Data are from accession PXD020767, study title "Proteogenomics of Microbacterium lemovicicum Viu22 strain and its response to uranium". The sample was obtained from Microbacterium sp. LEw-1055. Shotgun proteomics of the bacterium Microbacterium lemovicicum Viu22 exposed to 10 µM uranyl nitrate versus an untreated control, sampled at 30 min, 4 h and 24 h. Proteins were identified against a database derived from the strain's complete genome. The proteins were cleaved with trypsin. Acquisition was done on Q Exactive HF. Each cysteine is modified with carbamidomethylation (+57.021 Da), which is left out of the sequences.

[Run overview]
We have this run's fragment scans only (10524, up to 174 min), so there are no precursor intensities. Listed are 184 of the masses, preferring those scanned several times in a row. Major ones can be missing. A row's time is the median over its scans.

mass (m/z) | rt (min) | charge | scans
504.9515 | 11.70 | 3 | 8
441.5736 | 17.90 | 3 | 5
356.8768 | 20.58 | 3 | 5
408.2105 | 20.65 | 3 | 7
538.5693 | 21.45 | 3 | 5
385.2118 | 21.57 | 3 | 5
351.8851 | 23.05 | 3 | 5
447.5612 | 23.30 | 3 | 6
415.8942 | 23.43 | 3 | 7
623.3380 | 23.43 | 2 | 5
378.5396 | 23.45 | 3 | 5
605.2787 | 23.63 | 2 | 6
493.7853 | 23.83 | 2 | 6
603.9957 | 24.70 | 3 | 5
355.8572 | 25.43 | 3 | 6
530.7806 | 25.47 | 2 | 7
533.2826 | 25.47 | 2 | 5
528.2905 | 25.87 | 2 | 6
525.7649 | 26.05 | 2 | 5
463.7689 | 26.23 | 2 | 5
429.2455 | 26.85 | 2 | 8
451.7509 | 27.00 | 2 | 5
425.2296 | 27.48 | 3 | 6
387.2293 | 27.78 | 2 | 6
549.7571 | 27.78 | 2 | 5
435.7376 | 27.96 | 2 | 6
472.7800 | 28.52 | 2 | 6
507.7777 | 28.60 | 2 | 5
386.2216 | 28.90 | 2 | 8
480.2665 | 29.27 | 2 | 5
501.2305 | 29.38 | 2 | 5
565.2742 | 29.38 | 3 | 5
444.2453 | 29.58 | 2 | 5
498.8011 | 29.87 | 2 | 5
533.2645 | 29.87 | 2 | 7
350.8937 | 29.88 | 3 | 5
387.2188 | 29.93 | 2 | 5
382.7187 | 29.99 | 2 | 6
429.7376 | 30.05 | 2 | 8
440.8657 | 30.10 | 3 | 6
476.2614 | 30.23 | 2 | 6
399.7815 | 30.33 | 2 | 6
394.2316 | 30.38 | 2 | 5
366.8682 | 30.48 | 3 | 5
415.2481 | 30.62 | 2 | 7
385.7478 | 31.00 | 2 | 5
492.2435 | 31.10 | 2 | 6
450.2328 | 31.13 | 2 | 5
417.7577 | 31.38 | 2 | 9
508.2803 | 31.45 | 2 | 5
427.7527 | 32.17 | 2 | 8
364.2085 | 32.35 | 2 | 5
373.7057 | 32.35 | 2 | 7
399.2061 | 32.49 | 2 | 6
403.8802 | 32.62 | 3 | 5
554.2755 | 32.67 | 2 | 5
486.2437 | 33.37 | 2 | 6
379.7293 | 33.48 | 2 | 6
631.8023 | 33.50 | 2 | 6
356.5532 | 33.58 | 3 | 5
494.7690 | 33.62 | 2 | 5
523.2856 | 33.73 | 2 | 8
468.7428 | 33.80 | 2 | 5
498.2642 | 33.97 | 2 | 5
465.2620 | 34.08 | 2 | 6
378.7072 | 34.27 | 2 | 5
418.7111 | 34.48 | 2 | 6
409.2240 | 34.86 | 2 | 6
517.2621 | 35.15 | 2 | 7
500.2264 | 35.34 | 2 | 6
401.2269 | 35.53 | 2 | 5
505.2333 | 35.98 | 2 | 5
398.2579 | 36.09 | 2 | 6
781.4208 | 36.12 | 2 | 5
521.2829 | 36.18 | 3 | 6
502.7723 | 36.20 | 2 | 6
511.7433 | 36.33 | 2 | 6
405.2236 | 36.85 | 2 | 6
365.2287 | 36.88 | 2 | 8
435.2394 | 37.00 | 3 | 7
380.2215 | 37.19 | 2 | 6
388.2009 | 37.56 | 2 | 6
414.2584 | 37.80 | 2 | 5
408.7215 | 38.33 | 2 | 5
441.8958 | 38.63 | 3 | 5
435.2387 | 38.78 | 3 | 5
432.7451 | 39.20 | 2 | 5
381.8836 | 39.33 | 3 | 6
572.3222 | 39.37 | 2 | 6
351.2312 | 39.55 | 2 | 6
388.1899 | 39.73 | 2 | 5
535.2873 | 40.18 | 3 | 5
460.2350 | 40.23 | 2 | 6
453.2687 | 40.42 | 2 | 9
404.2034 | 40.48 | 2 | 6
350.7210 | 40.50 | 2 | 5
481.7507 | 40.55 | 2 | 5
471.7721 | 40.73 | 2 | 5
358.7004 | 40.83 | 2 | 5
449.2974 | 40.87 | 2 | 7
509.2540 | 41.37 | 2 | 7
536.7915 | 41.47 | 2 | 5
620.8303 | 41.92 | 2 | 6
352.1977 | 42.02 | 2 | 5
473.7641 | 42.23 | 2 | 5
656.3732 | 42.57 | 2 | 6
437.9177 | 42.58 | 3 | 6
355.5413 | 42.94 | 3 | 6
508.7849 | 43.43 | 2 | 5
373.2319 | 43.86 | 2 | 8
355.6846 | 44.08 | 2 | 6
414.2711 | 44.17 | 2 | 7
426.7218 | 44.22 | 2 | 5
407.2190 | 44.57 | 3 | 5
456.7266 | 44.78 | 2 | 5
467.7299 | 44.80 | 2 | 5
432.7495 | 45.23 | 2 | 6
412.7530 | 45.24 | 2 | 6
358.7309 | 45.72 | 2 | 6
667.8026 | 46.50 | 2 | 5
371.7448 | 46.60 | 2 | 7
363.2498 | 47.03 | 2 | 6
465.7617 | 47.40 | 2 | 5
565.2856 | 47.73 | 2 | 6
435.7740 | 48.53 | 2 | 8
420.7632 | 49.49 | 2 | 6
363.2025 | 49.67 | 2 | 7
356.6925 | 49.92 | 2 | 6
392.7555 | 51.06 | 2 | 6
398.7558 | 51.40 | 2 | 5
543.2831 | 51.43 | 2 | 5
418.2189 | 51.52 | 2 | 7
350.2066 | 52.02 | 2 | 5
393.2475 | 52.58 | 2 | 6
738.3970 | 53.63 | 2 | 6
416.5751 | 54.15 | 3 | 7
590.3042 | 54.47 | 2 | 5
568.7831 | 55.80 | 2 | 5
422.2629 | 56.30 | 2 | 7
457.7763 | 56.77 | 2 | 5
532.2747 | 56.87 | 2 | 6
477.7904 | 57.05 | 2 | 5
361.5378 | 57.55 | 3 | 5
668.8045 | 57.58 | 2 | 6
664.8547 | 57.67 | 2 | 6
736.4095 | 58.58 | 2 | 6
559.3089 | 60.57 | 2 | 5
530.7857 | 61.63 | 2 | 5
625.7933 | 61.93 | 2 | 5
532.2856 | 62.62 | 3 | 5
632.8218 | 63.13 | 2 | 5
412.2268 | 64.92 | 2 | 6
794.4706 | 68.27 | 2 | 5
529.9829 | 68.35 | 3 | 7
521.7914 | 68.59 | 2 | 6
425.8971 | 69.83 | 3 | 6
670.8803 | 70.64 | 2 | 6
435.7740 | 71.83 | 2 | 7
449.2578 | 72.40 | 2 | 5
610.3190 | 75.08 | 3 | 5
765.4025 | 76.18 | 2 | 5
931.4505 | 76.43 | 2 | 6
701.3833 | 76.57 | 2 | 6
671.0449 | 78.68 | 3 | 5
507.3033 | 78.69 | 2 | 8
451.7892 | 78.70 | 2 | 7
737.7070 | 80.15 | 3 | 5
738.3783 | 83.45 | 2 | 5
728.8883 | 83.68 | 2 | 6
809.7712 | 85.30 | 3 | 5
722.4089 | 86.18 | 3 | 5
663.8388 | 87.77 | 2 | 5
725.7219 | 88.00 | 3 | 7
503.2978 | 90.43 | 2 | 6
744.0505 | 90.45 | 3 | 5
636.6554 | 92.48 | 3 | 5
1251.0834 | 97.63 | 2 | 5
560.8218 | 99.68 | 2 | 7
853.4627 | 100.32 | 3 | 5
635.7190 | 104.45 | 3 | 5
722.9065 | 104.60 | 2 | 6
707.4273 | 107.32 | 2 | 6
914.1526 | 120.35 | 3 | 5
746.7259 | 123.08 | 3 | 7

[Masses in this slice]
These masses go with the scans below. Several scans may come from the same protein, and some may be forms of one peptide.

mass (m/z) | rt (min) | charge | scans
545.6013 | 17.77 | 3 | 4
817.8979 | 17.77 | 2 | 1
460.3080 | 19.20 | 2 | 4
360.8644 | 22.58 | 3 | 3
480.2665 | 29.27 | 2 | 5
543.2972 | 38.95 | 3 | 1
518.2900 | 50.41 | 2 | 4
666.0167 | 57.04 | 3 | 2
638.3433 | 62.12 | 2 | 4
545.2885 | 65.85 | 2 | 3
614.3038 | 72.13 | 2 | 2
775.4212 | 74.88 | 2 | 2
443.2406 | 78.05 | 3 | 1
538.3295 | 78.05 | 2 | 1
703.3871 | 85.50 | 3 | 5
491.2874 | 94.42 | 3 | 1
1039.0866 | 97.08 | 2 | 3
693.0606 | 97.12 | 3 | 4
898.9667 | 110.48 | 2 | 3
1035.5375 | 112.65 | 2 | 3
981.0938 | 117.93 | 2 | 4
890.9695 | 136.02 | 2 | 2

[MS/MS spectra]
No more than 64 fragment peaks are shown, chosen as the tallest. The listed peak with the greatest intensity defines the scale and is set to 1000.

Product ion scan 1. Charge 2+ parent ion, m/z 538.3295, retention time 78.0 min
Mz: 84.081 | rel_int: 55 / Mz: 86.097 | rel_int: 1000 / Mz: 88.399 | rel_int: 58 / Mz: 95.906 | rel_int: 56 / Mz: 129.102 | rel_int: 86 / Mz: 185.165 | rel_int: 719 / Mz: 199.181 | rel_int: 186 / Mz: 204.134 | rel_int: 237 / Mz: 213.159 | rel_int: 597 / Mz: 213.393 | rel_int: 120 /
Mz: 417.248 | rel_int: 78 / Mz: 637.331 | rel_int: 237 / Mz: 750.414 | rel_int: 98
Call: VLLLGYGGVGK 99%
Fragment ions: 204.134: y2, 417.248: y5, 637.331: y7, 750.414: y8, 213.159: b2, 129.102: y1-18, 185.165: a2, 84.081: immonium K-17, 86.097: immonium L/I

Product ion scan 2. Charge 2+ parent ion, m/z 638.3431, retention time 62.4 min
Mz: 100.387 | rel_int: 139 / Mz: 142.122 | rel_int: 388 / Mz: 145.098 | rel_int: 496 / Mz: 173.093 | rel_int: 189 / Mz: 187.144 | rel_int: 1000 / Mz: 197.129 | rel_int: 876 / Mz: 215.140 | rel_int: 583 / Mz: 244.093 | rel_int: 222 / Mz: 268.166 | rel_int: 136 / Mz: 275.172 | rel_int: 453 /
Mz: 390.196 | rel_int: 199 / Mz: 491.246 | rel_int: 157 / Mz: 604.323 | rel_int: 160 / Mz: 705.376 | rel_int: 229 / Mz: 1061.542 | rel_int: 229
Call: ITAGDLTLTDGAK 99%
Fragment ions: 275.172: y3, 390.196: y4, 491.246: y5, 604.323: y6, 705.376: y7, 1061.542: y11, 215.140: b2, 197.129: b2-18, 268.166: b3-18, 187.144: a2, 145.098: internal-TA-28, 173.093: internal-TA, 244.093: internal-AGD

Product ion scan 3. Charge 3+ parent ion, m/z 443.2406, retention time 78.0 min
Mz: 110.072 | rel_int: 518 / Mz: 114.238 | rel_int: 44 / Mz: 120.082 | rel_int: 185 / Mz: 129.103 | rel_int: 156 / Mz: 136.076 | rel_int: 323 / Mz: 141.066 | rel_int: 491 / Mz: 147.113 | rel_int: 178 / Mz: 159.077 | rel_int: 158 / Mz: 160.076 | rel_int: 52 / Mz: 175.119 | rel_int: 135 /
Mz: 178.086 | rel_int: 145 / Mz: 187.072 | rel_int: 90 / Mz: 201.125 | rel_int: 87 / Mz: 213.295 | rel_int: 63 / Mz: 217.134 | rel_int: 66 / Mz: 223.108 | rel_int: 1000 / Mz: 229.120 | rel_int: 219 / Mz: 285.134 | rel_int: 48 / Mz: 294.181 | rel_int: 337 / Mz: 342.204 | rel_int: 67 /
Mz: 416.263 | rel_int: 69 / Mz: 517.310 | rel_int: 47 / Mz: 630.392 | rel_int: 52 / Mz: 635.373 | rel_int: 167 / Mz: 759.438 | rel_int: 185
Call: no reliable match

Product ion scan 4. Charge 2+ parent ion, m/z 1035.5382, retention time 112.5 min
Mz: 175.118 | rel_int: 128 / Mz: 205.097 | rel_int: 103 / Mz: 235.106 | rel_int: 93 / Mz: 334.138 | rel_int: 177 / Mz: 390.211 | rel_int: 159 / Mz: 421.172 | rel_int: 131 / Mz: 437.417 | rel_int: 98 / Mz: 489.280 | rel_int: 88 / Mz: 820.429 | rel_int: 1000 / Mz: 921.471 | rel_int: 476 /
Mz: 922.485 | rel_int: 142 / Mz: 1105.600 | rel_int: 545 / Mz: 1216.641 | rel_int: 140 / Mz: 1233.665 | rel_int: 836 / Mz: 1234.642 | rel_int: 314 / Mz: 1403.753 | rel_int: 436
Call: VSFGEFGIQALTPAYVTNR 90%
Protein: Large ribosomal subunit protein uL16 (rplP, A0A147F4W9, Microbacterium testaceum)
Fragment ions: 175.118: y1, 390.211: y3, 489.280: y4, 820.429: y7, 921.471: y8, 1105.600: y10, 1233.665: y11, 1403.753: y13, 1216.641: y11-17, 205.097: internal-FG, 235.106: internal-SF, 334.138: internal-FGE, 421.172: internal-SFGE

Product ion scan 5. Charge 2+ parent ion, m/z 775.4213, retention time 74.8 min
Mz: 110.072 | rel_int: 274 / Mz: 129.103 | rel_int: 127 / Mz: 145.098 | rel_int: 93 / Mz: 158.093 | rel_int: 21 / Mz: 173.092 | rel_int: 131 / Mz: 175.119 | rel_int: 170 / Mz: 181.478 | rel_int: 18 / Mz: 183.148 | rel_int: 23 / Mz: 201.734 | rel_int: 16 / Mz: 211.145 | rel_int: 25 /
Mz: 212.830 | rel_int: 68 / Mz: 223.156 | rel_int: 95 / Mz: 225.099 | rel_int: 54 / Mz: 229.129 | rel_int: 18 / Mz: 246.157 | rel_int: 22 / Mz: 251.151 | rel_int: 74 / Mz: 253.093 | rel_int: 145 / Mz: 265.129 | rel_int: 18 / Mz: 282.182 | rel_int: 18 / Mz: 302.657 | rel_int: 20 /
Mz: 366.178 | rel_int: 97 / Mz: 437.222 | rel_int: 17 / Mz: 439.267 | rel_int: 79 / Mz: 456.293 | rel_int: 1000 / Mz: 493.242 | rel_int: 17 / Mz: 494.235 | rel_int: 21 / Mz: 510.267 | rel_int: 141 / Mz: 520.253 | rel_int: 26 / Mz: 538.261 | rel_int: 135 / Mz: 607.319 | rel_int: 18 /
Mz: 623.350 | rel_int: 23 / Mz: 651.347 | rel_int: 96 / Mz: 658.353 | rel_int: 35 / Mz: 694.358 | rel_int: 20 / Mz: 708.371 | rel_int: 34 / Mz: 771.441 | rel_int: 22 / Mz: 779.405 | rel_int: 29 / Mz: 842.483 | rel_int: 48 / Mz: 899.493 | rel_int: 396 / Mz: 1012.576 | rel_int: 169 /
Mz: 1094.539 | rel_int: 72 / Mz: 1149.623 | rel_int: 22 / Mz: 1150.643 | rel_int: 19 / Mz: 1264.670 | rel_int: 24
Call: TAIDHLGAISDPLAR 99%
Fragment ions: 175.119: y1, 246.157: y2, 456.293: y4, 658.353: y6, 771.441: y7, 842.483: y8, 899.493: y9, 1012.576: y10, 1149.623: y11, 1264.670: y12, 173.092: b2, 538.261: b5, 651.347: b6, 708.371: b7, 779.405: b8, 1094.539: b11, 158.093: y1-17, 229.129: y2-17, 439.267: y4-17, 520.253: b5-18, 145.098: a2, 510.267: a5, 623.350: a6, 183.148: internal-PL-28, 211.145: internal-PL, 223.156: internal-HL-28, 225.099: internal-DH-28, 251.151: internal-HL, 253.093: internal-DH, 282.182: internal-PLA, 366.178: internal-IDH, 110.072: immonium H

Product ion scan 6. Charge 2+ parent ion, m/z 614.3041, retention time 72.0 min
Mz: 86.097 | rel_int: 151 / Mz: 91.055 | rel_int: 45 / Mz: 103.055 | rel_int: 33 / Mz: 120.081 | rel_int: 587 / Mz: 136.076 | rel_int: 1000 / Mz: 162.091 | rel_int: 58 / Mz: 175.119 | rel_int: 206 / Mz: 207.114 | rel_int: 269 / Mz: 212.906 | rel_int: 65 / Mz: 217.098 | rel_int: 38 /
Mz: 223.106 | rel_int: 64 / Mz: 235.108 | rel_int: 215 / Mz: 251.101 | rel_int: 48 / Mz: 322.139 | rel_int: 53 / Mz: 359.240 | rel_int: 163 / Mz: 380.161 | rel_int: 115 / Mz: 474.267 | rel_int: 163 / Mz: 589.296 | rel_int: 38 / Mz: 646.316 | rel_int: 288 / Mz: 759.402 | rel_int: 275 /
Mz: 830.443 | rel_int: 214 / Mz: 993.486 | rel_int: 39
Call: FSYALGDDAIR 99%
Fragment ions: 175.119: y1, 359.240: y3, 474.267: y4, 589.296: y5, 646.316: y6, 759.402: y7, 830.443: y8, 993.486: y9, 235.108: b2, 217.098: b2-18, 380.161: b3-18, 207.114: a2, 223.106: internal-SY-28, 251.101: internal-SY, 322.139: internal-SYA, 86.097: immonium L/I, 120.081: immonium F, 136.076: immonium Y

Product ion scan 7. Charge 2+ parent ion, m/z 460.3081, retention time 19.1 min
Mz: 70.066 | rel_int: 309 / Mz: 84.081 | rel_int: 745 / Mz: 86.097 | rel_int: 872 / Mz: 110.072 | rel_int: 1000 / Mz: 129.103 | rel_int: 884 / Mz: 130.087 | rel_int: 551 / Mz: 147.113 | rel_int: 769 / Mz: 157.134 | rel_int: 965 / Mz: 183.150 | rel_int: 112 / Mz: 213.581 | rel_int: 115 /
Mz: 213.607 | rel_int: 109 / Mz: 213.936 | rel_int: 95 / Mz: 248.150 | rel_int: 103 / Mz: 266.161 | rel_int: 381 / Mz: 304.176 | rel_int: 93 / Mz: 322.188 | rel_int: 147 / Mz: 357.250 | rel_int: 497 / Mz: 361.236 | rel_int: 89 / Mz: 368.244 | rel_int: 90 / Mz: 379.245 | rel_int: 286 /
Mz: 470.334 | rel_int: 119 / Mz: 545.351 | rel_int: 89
Call: AIHKLPLK 99%
Protein: Large ribosomal subunit protein uL16 (rplP, A0A147F4W9, Microbacterium testaceum)
Fragment ions: 147.113: y1, 357.250: y3, 470.334: y4, 368.244: y6(2+), 322.188: b3, 129.103: y1-18, 130.087: y1-17, 304.176: b3-18, 545.351: b5-18, 157.134: a2, 266.161: internal-HK, 379.245: internal-IHK, 70.066: immonium P, 84.081: immonium K-17, 86.097: immonium L/I, 110.072: immonium H

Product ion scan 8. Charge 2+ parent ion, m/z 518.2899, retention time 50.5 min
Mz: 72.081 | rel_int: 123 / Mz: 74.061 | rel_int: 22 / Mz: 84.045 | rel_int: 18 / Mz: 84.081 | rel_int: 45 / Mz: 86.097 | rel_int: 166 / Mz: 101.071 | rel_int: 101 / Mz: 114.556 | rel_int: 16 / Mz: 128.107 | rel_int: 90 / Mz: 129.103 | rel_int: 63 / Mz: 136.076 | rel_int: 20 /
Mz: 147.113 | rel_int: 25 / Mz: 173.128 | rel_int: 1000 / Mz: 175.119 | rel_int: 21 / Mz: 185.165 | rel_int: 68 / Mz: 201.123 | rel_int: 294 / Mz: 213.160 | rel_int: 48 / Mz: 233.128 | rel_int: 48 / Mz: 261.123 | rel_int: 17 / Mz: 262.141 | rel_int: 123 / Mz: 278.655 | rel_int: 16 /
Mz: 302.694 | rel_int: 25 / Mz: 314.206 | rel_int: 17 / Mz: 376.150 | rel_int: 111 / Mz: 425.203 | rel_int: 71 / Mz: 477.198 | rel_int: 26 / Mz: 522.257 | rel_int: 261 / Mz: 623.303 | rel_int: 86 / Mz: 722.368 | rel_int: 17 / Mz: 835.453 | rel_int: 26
Call: TVLVTPYDK 99%
Fragment ions: 147.113: y1, 262.141: y2, 425.203: y3, 522.257: y4, 623.303: y5, 722.368: y6, 835.453: y7, 201.123: b2, 314.206: b3, 129.103: y1-18, 74.061: a1, 173.128: a2, 185.165: internal-VL-28, 213.160: internal-VL, 233.128: internal-PY-28, 261.123: internal-PY, 376.150: internal-PYD, 477.198: internal-TPYD, 72.081: immonium V, 84.081: immonium K-17, 86.097: immonium L/I, 136.076: immonium Y

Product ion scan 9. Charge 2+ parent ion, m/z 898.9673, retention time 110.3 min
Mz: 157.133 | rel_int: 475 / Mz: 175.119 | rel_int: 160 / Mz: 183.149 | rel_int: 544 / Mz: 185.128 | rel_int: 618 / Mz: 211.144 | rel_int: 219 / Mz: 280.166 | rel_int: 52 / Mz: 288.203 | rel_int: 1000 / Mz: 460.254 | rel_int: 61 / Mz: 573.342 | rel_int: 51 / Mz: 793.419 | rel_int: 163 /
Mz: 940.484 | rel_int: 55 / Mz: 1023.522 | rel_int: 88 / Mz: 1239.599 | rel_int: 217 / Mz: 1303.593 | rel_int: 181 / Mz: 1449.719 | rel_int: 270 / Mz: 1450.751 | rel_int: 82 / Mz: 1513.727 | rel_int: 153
Call: ALVPLSEM[Oxidation]FGYIGDLR 99%
Fragment ions: 175.119: y1, 288.203: y2, 460.254: y4, 573.342: y5, 793.419: y7, 940.484: y8, 1303.593: y11, 1513.727: y13, 185.128: b2, 1023.522: y9-64, 1239.599: y11-64, 157.133: a2, 183.149: internal-PL-28, 211.144: internal-PL

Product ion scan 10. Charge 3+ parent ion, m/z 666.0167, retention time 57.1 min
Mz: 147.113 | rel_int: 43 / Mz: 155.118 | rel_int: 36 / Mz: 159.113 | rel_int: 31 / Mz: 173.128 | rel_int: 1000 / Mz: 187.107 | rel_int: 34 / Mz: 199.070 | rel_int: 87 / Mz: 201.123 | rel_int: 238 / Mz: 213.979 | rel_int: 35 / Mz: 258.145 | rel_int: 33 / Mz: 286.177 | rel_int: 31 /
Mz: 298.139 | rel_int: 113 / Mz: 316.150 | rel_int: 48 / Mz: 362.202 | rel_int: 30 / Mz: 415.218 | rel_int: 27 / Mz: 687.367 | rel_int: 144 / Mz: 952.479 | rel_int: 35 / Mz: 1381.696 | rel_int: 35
Call: TVESVVLSTQHQPDISQK 90%
Fragment ions: 147.113: y1, 362.202: y3, 687.367: y6, 952.479: y8, 1381.696: y12, 201.123: b2, 258.145: y2-17, 173.128: a2, 159.113: internal-SV-28, 187.107: internal-SV, 286.177: internal-SVV, 298.139: internal-VES-18, 316.150: internal-VES, 415.218: internal-VESV

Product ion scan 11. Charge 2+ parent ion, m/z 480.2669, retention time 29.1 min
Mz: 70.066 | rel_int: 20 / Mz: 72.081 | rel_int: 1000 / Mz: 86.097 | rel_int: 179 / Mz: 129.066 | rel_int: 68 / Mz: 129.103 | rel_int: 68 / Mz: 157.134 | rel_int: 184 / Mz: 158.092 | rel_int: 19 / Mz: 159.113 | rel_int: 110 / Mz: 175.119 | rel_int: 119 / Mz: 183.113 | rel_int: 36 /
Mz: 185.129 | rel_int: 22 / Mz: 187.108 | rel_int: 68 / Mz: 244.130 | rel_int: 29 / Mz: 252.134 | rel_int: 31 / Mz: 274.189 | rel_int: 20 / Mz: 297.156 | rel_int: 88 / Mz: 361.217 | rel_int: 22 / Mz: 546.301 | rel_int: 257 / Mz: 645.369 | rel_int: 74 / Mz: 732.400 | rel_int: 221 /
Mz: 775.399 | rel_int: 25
Call: AGVSVANSVR 99%
Fragment ions: 175.119: y1, 274.189: y2, 361.217: y3, 546.301: y5, 645.369: y6, 732.400: y7, 129.066: b2, 158.092: y1-17, 297.156: b4-18, 159.113: internal-VS-28, 187.108: internal-VS, 244.130: internal-GVS, 72.081: immonium V

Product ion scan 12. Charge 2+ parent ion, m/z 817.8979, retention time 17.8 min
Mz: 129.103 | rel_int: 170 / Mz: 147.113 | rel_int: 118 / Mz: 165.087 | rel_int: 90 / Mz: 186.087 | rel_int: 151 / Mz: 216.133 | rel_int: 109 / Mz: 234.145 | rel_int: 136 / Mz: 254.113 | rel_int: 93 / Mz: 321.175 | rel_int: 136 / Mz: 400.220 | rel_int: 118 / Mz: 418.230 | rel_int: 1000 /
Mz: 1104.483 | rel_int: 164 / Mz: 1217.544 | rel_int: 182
Call: NANSAHHDSVALPSSK 90%
Fragment ions: 147.113: y1, 234.145: y2, 321.175: y3, 418.230: y4, 186.087: b2, 1104.483: b11, 129.103: y1-18, 216.133: y2-18, 400.220: y4-18

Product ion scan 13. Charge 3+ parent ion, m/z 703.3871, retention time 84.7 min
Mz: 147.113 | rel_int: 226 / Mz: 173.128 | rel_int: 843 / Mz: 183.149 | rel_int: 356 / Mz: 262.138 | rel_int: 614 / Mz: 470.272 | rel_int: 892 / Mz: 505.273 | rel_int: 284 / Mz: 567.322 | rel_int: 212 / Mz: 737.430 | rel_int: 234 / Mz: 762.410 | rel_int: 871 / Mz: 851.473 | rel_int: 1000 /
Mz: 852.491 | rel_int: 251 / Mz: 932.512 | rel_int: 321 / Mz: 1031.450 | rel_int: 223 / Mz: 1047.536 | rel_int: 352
Call: RVVDPLGNPIDGLGTVATTGR 90%
Fragment ions: 505.273: y5, 762.410: y8, 932.512: y10, 1047.536: y11, 470.272: b4, 567.322: b5, 737.430: b7, 851.473: b8

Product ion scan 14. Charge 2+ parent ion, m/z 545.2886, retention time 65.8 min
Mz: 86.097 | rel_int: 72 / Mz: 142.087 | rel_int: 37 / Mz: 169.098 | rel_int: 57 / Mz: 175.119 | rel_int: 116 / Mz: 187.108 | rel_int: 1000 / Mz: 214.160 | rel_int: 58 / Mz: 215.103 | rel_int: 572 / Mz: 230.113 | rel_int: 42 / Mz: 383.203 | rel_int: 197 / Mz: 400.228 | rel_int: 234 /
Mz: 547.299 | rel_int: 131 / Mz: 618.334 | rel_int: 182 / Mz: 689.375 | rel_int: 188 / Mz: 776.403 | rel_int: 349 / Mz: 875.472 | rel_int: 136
Call: DVVSAAFPGAR 99%
Fragment ions: 175.119: y1, 400.228: y4, 547.299: y5, 618.334: y6, 689.375: y7, 776.403: y8, 875.472: y9, 215.103: b2, 383.203: y4-17, 187.108: a2, 230.113: internal-SAA

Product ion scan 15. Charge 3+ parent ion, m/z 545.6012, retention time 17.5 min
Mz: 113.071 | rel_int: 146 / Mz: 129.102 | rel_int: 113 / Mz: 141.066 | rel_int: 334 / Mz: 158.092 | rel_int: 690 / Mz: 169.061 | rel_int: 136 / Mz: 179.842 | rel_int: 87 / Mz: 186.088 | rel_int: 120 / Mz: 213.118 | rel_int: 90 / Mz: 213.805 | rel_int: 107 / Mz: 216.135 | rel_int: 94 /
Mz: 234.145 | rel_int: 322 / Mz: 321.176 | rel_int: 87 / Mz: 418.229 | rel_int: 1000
The same neutral mass as scan 12, in a different charge state and at about the same time. Shared peaks include scan 12's b2, y2, y3 and y4.
Call: NANSAHHDSVALPSSK 90%
Fragment ions: 234.145: y2, 321.176: y3, 418.229: y4, 186.088: b2, 129.102: y1-18, 216.135: y2-18, 169.061: b2-17, 158.092: a2

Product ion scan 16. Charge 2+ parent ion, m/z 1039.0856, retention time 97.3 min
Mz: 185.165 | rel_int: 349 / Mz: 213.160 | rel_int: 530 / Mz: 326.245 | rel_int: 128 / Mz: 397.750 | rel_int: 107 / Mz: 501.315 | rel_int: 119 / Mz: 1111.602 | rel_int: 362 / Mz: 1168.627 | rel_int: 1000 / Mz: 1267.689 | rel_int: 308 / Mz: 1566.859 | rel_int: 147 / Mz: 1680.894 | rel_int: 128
Call: VLIAGGPTTVGPVVEADLVNR 90%
Fragment ions: 501.315: y4, 1111.602: y10, 1168.627: y11, 1267.689: y12, 1566.859: y15, 1680.894: y17, 213.160: b2, 326.245: b3, 185.165: a2

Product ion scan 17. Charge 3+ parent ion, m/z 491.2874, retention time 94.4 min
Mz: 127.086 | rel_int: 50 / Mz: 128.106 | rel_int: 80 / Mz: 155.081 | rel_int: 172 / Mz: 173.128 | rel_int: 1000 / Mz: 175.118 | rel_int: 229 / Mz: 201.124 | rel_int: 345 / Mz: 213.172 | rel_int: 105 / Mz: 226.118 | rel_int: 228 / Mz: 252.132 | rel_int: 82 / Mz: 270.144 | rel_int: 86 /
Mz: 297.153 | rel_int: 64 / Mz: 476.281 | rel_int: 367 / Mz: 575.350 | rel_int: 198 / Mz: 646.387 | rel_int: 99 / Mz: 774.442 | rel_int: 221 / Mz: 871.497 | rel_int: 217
Call: SLLSSIPGAAVTSIR 99%
Protein: a variant or close relative of DNA-directed RNA polymerase subunit alpha (NMQ05_14460, A0ACD4B485, Microbacterium maritypicum)
Fragment ions: 175.118: y1, 476.281: y4, 575.350: y5, 646.387: y6, 774.442: y8, 871.497: y9, 201.124: b2, 173.128: a2, 127.086: internal-PG-28, 155.081: internal-PG, 226.118: internal-PGA, 297.153: internal-PGAA

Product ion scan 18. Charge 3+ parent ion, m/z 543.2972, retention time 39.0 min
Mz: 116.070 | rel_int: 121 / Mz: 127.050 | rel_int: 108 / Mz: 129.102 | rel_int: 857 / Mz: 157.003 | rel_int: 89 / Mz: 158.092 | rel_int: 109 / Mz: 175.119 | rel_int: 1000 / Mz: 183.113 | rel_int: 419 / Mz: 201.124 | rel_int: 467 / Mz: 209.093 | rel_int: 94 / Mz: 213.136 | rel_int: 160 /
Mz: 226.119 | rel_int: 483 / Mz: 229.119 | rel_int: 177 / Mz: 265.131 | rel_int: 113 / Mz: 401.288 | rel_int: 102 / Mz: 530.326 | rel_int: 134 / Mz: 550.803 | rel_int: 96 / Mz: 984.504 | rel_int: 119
Call: LDGNKVEEGREILR 90%
Fragment ions: 175.119: y1, 401.288: y3, 530.326: y4, 550.803: y9(2+), 229.119: b2, 158.092: y1-17, 984.504: y8-17, 201.124: a2

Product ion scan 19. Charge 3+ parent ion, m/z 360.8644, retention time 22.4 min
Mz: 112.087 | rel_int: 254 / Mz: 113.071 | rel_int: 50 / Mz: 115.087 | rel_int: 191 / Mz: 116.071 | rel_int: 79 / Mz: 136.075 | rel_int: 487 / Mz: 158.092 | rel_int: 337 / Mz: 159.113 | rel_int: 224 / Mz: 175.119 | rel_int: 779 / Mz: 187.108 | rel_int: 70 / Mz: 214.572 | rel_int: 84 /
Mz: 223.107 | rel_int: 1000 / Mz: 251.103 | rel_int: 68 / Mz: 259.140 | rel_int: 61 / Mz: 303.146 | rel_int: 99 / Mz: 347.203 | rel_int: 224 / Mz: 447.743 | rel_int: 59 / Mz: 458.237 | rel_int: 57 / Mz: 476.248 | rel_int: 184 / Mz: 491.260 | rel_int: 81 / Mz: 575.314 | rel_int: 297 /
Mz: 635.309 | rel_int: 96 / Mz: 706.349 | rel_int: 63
Call: VSYRVEATR 99%
Protein: a variant or close relative of DNA-directed RNA polymerase subunit alpha (NMQ05_14460, A0ACD4B485, Microbacterium maritypicum)
Fragment ions: 175.119: y1, 347.203: y3, 476.248: y4, 575.314: y5, 447.743: y7(2+), 491.260: y8(2+), 187.108: b2, 158.092: y1-17, 259.140: y2-17, 458.237: y4-18, 159.113: a2, 223.107: internal-SY-28, 251.103: internal-SY, 112.087: immonium R-17, 136.075: immonium Y

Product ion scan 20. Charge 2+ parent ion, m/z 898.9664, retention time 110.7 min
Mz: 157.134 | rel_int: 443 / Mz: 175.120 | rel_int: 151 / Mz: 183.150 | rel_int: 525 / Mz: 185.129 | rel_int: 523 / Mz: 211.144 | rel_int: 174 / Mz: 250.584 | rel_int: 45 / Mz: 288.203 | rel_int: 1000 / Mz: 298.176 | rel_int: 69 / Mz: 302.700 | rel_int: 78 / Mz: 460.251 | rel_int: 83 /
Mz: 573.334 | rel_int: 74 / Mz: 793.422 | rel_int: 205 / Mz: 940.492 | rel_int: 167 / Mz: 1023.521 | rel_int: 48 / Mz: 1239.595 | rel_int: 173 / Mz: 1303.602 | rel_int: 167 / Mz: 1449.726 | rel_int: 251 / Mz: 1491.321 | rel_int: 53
The same precursor as scan 9 and at about the same time. Shared peaks include scan 9's b2, y1, y2, y4, y5, y7, y8 and y11.
Call: ALVPLSEM[Oxidation]FGYIGDLR 99%
Fragment ions: 175.120: y1, 288.203: y2, 460.251: y4, 573.334: y5, 793.422: y7, 940.492: y8, 1303.602: y11, 185.129: b2, 1023.521: y9-64, 1239.595: y11-64, 157.134: a2, 183.150: internal-PL-28, 211.144: internal-PL, 298.176: internal-PLS

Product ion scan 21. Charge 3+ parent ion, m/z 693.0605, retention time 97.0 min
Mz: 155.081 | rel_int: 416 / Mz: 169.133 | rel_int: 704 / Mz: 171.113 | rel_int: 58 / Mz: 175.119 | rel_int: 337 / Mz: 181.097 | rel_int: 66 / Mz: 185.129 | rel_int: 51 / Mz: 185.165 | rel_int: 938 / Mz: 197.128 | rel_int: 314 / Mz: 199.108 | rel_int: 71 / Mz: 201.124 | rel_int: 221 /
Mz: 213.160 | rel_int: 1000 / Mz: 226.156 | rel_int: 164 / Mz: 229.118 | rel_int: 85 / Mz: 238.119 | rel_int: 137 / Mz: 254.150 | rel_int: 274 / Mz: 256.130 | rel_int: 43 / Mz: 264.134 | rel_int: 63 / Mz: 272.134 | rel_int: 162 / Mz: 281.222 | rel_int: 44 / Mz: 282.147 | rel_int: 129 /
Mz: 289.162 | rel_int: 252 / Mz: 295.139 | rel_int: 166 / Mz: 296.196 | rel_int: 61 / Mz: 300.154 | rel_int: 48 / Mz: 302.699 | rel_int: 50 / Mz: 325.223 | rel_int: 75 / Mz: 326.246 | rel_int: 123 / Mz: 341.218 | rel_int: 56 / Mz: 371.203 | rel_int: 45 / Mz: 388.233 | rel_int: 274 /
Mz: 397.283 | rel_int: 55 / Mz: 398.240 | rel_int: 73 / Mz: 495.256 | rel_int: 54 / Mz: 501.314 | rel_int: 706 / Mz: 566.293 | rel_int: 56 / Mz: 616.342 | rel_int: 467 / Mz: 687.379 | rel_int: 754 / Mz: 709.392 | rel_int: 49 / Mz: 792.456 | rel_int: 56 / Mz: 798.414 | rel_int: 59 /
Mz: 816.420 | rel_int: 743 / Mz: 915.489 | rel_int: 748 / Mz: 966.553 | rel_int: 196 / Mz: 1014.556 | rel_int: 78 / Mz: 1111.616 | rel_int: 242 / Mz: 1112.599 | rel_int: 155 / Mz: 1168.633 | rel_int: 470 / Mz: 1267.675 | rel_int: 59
The same neutral mass as scan 16, at another charge and at about the same time. Recurring here: scan 16's b2, b3, y4, y10 and y11.
Call: VLIAGGPTTVGPVVEADLVNR 99%
Fragment ions: 175.119: y1, 289.162: y2, 388.233: y3, 501.314: y4, 616.342: y5, 687.379: y6, 816.420: y7, 915.489: y8, 1014.556: y9, 1111.616: y10, 1168.633: y11, 213.160: b2, 326.246: b3, 397.283: b4, 272.134: y2-17, 371.203: y3-17, 798.414: y7-18, 792.456: b9-18, 185.165: a2, 155.081: internal-GP, 169.133: internal-PV-28, 171.113: internal-PT-28, 181.097: internal-PT-18, 185.129: internal-IA, 197.128: internal-PV, 199.108: internal-PT, 201.124: internal-TV, 229.118: internal-VE, 238.119: internal-GPT-18, 254.150: internal-VGP, 256.130: internal-GPT, 282.147: internal-PTT-18, 296.196: internal-PVV, 300.154: internal-PTT

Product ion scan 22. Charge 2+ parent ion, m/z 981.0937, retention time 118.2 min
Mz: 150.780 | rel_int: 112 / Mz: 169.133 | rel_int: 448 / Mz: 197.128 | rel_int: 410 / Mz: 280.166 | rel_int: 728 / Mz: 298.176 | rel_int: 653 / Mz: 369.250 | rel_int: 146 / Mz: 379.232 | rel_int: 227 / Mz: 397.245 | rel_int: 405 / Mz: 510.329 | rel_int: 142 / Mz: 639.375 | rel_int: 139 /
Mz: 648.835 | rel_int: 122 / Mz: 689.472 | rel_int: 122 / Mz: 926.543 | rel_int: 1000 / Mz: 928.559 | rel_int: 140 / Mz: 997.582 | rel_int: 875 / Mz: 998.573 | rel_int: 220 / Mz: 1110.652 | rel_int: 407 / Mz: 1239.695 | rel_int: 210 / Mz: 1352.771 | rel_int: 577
Call: LVPVTVIEIAPNLVTQVR 90%
Fragment ions: 926.543: y8, 997.582: y9, 1110.652: y10, 1239.695: y11, 1352.771: y12, 510.329: b5, 169.133: internal-VP-28, 197.128: internal-VP, 280.166: internal-PVT-18, 298.176: internal-PVT, 397.245: internal-VPVT

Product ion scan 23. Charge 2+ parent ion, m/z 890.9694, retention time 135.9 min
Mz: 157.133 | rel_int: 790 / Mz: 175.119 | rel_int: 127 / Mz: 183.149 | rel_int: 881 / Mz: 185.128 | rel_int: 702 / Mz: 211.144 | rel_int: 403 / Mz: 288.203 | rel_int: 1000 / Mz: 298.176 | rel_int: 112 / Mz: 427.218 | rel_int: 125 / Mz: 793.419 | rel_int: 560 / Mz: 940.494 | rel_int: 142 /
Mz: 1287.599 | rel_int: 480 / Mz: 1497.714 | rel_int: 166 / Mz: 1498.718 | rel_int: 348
Compared with scan 20, this peptide measures about 15.99 Da lighter. Shared peaks include scan 20's b2, y1, y2, y7 and y8. Shifted by that mass: scan 20's y11 to 1287.599.
Call: ALVPLSEMFGYIGDLR 90%
Fragment ions: 175.119: y1, 288.203: y2, 793.419: y7, 940.494: y8, 1287.599: y11, 185.128: b2, 157.133: a2, 183.149: internal-PL-28, 211.144: internal-PL, 298.176: internal-PLS, 427.218: internal-PLSE

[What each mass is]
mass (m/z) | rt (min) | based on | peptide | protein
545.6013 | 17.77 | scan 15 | NANSAHHDSVALPSSK | -
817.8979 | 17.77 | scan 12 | NANSAHHDSVALPSSK | -
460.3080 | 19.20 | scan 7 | AIHKLPLK | rplP
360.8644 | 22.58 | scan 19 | VSYRVEATR | a variant or close relative of DNA-directed RNA polymerase subunit alpha (A0ACD4B485)
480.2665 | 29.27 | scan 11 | AGVSVANSVR | -
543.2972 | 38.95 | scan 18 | LDGNKVEEGREILR | -
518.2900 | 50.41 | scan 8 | TVLVTPYDK | -
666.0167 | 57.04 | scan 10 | TVESVVLSTQHQPDISQK | -
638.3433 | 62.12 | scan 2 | ITAGDLTLTDGAK | -
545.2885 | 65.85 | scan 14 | DVVSAAFPGAR | -
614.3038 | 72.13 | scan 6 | FSYALGDDAIR | -
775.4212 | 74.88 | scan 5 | TAIDHLGAISDPLAR | -
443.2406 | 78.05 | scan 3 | unknown | -
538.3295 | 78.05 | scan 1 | VLLLGYGGVGK | -
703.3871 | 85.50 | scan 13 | RVVDPLGNPIDGLGTVATTGR | -
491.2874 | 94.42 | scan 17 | SLLSSIPGAAVTSIR | a variant or close relative of DNA-directed RNA polymerase subunit alpha (A0ACD4B485)
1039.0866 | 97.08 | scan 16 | VLIAGGPTTVGPVVEADLVNR | -
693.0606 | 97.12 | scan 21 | VLIAGGPTTVGPVVEADLVNR | -
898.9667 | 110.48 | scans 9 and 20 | ALVPLSEM[Oxidation]FGYIGDLR | -
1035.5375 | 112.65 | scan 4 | VSFGEFGIQALTPAYVTNR | rplP
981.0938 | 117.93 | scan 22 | LVPVTVIEIAPNLVTQVR | -
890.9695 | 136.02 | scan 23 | ALVPLSEMFGYIGDLR | -

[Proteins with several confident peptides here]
- Scans 4 and 7: 2 peptides of Large ribosomal subunit protein uL16 (rplP, A0A147F4W9, Microbacterium testaceum). These scans cover residues 27-45 and 121-128 of its 139 residues.
- Scans 17 and 19: 2 peptides of DNA-directed RNA polymerase subunit alpha (NMQ05_14460, A0ACD4B485, Microbacterium maritypicum) or of its close relatives.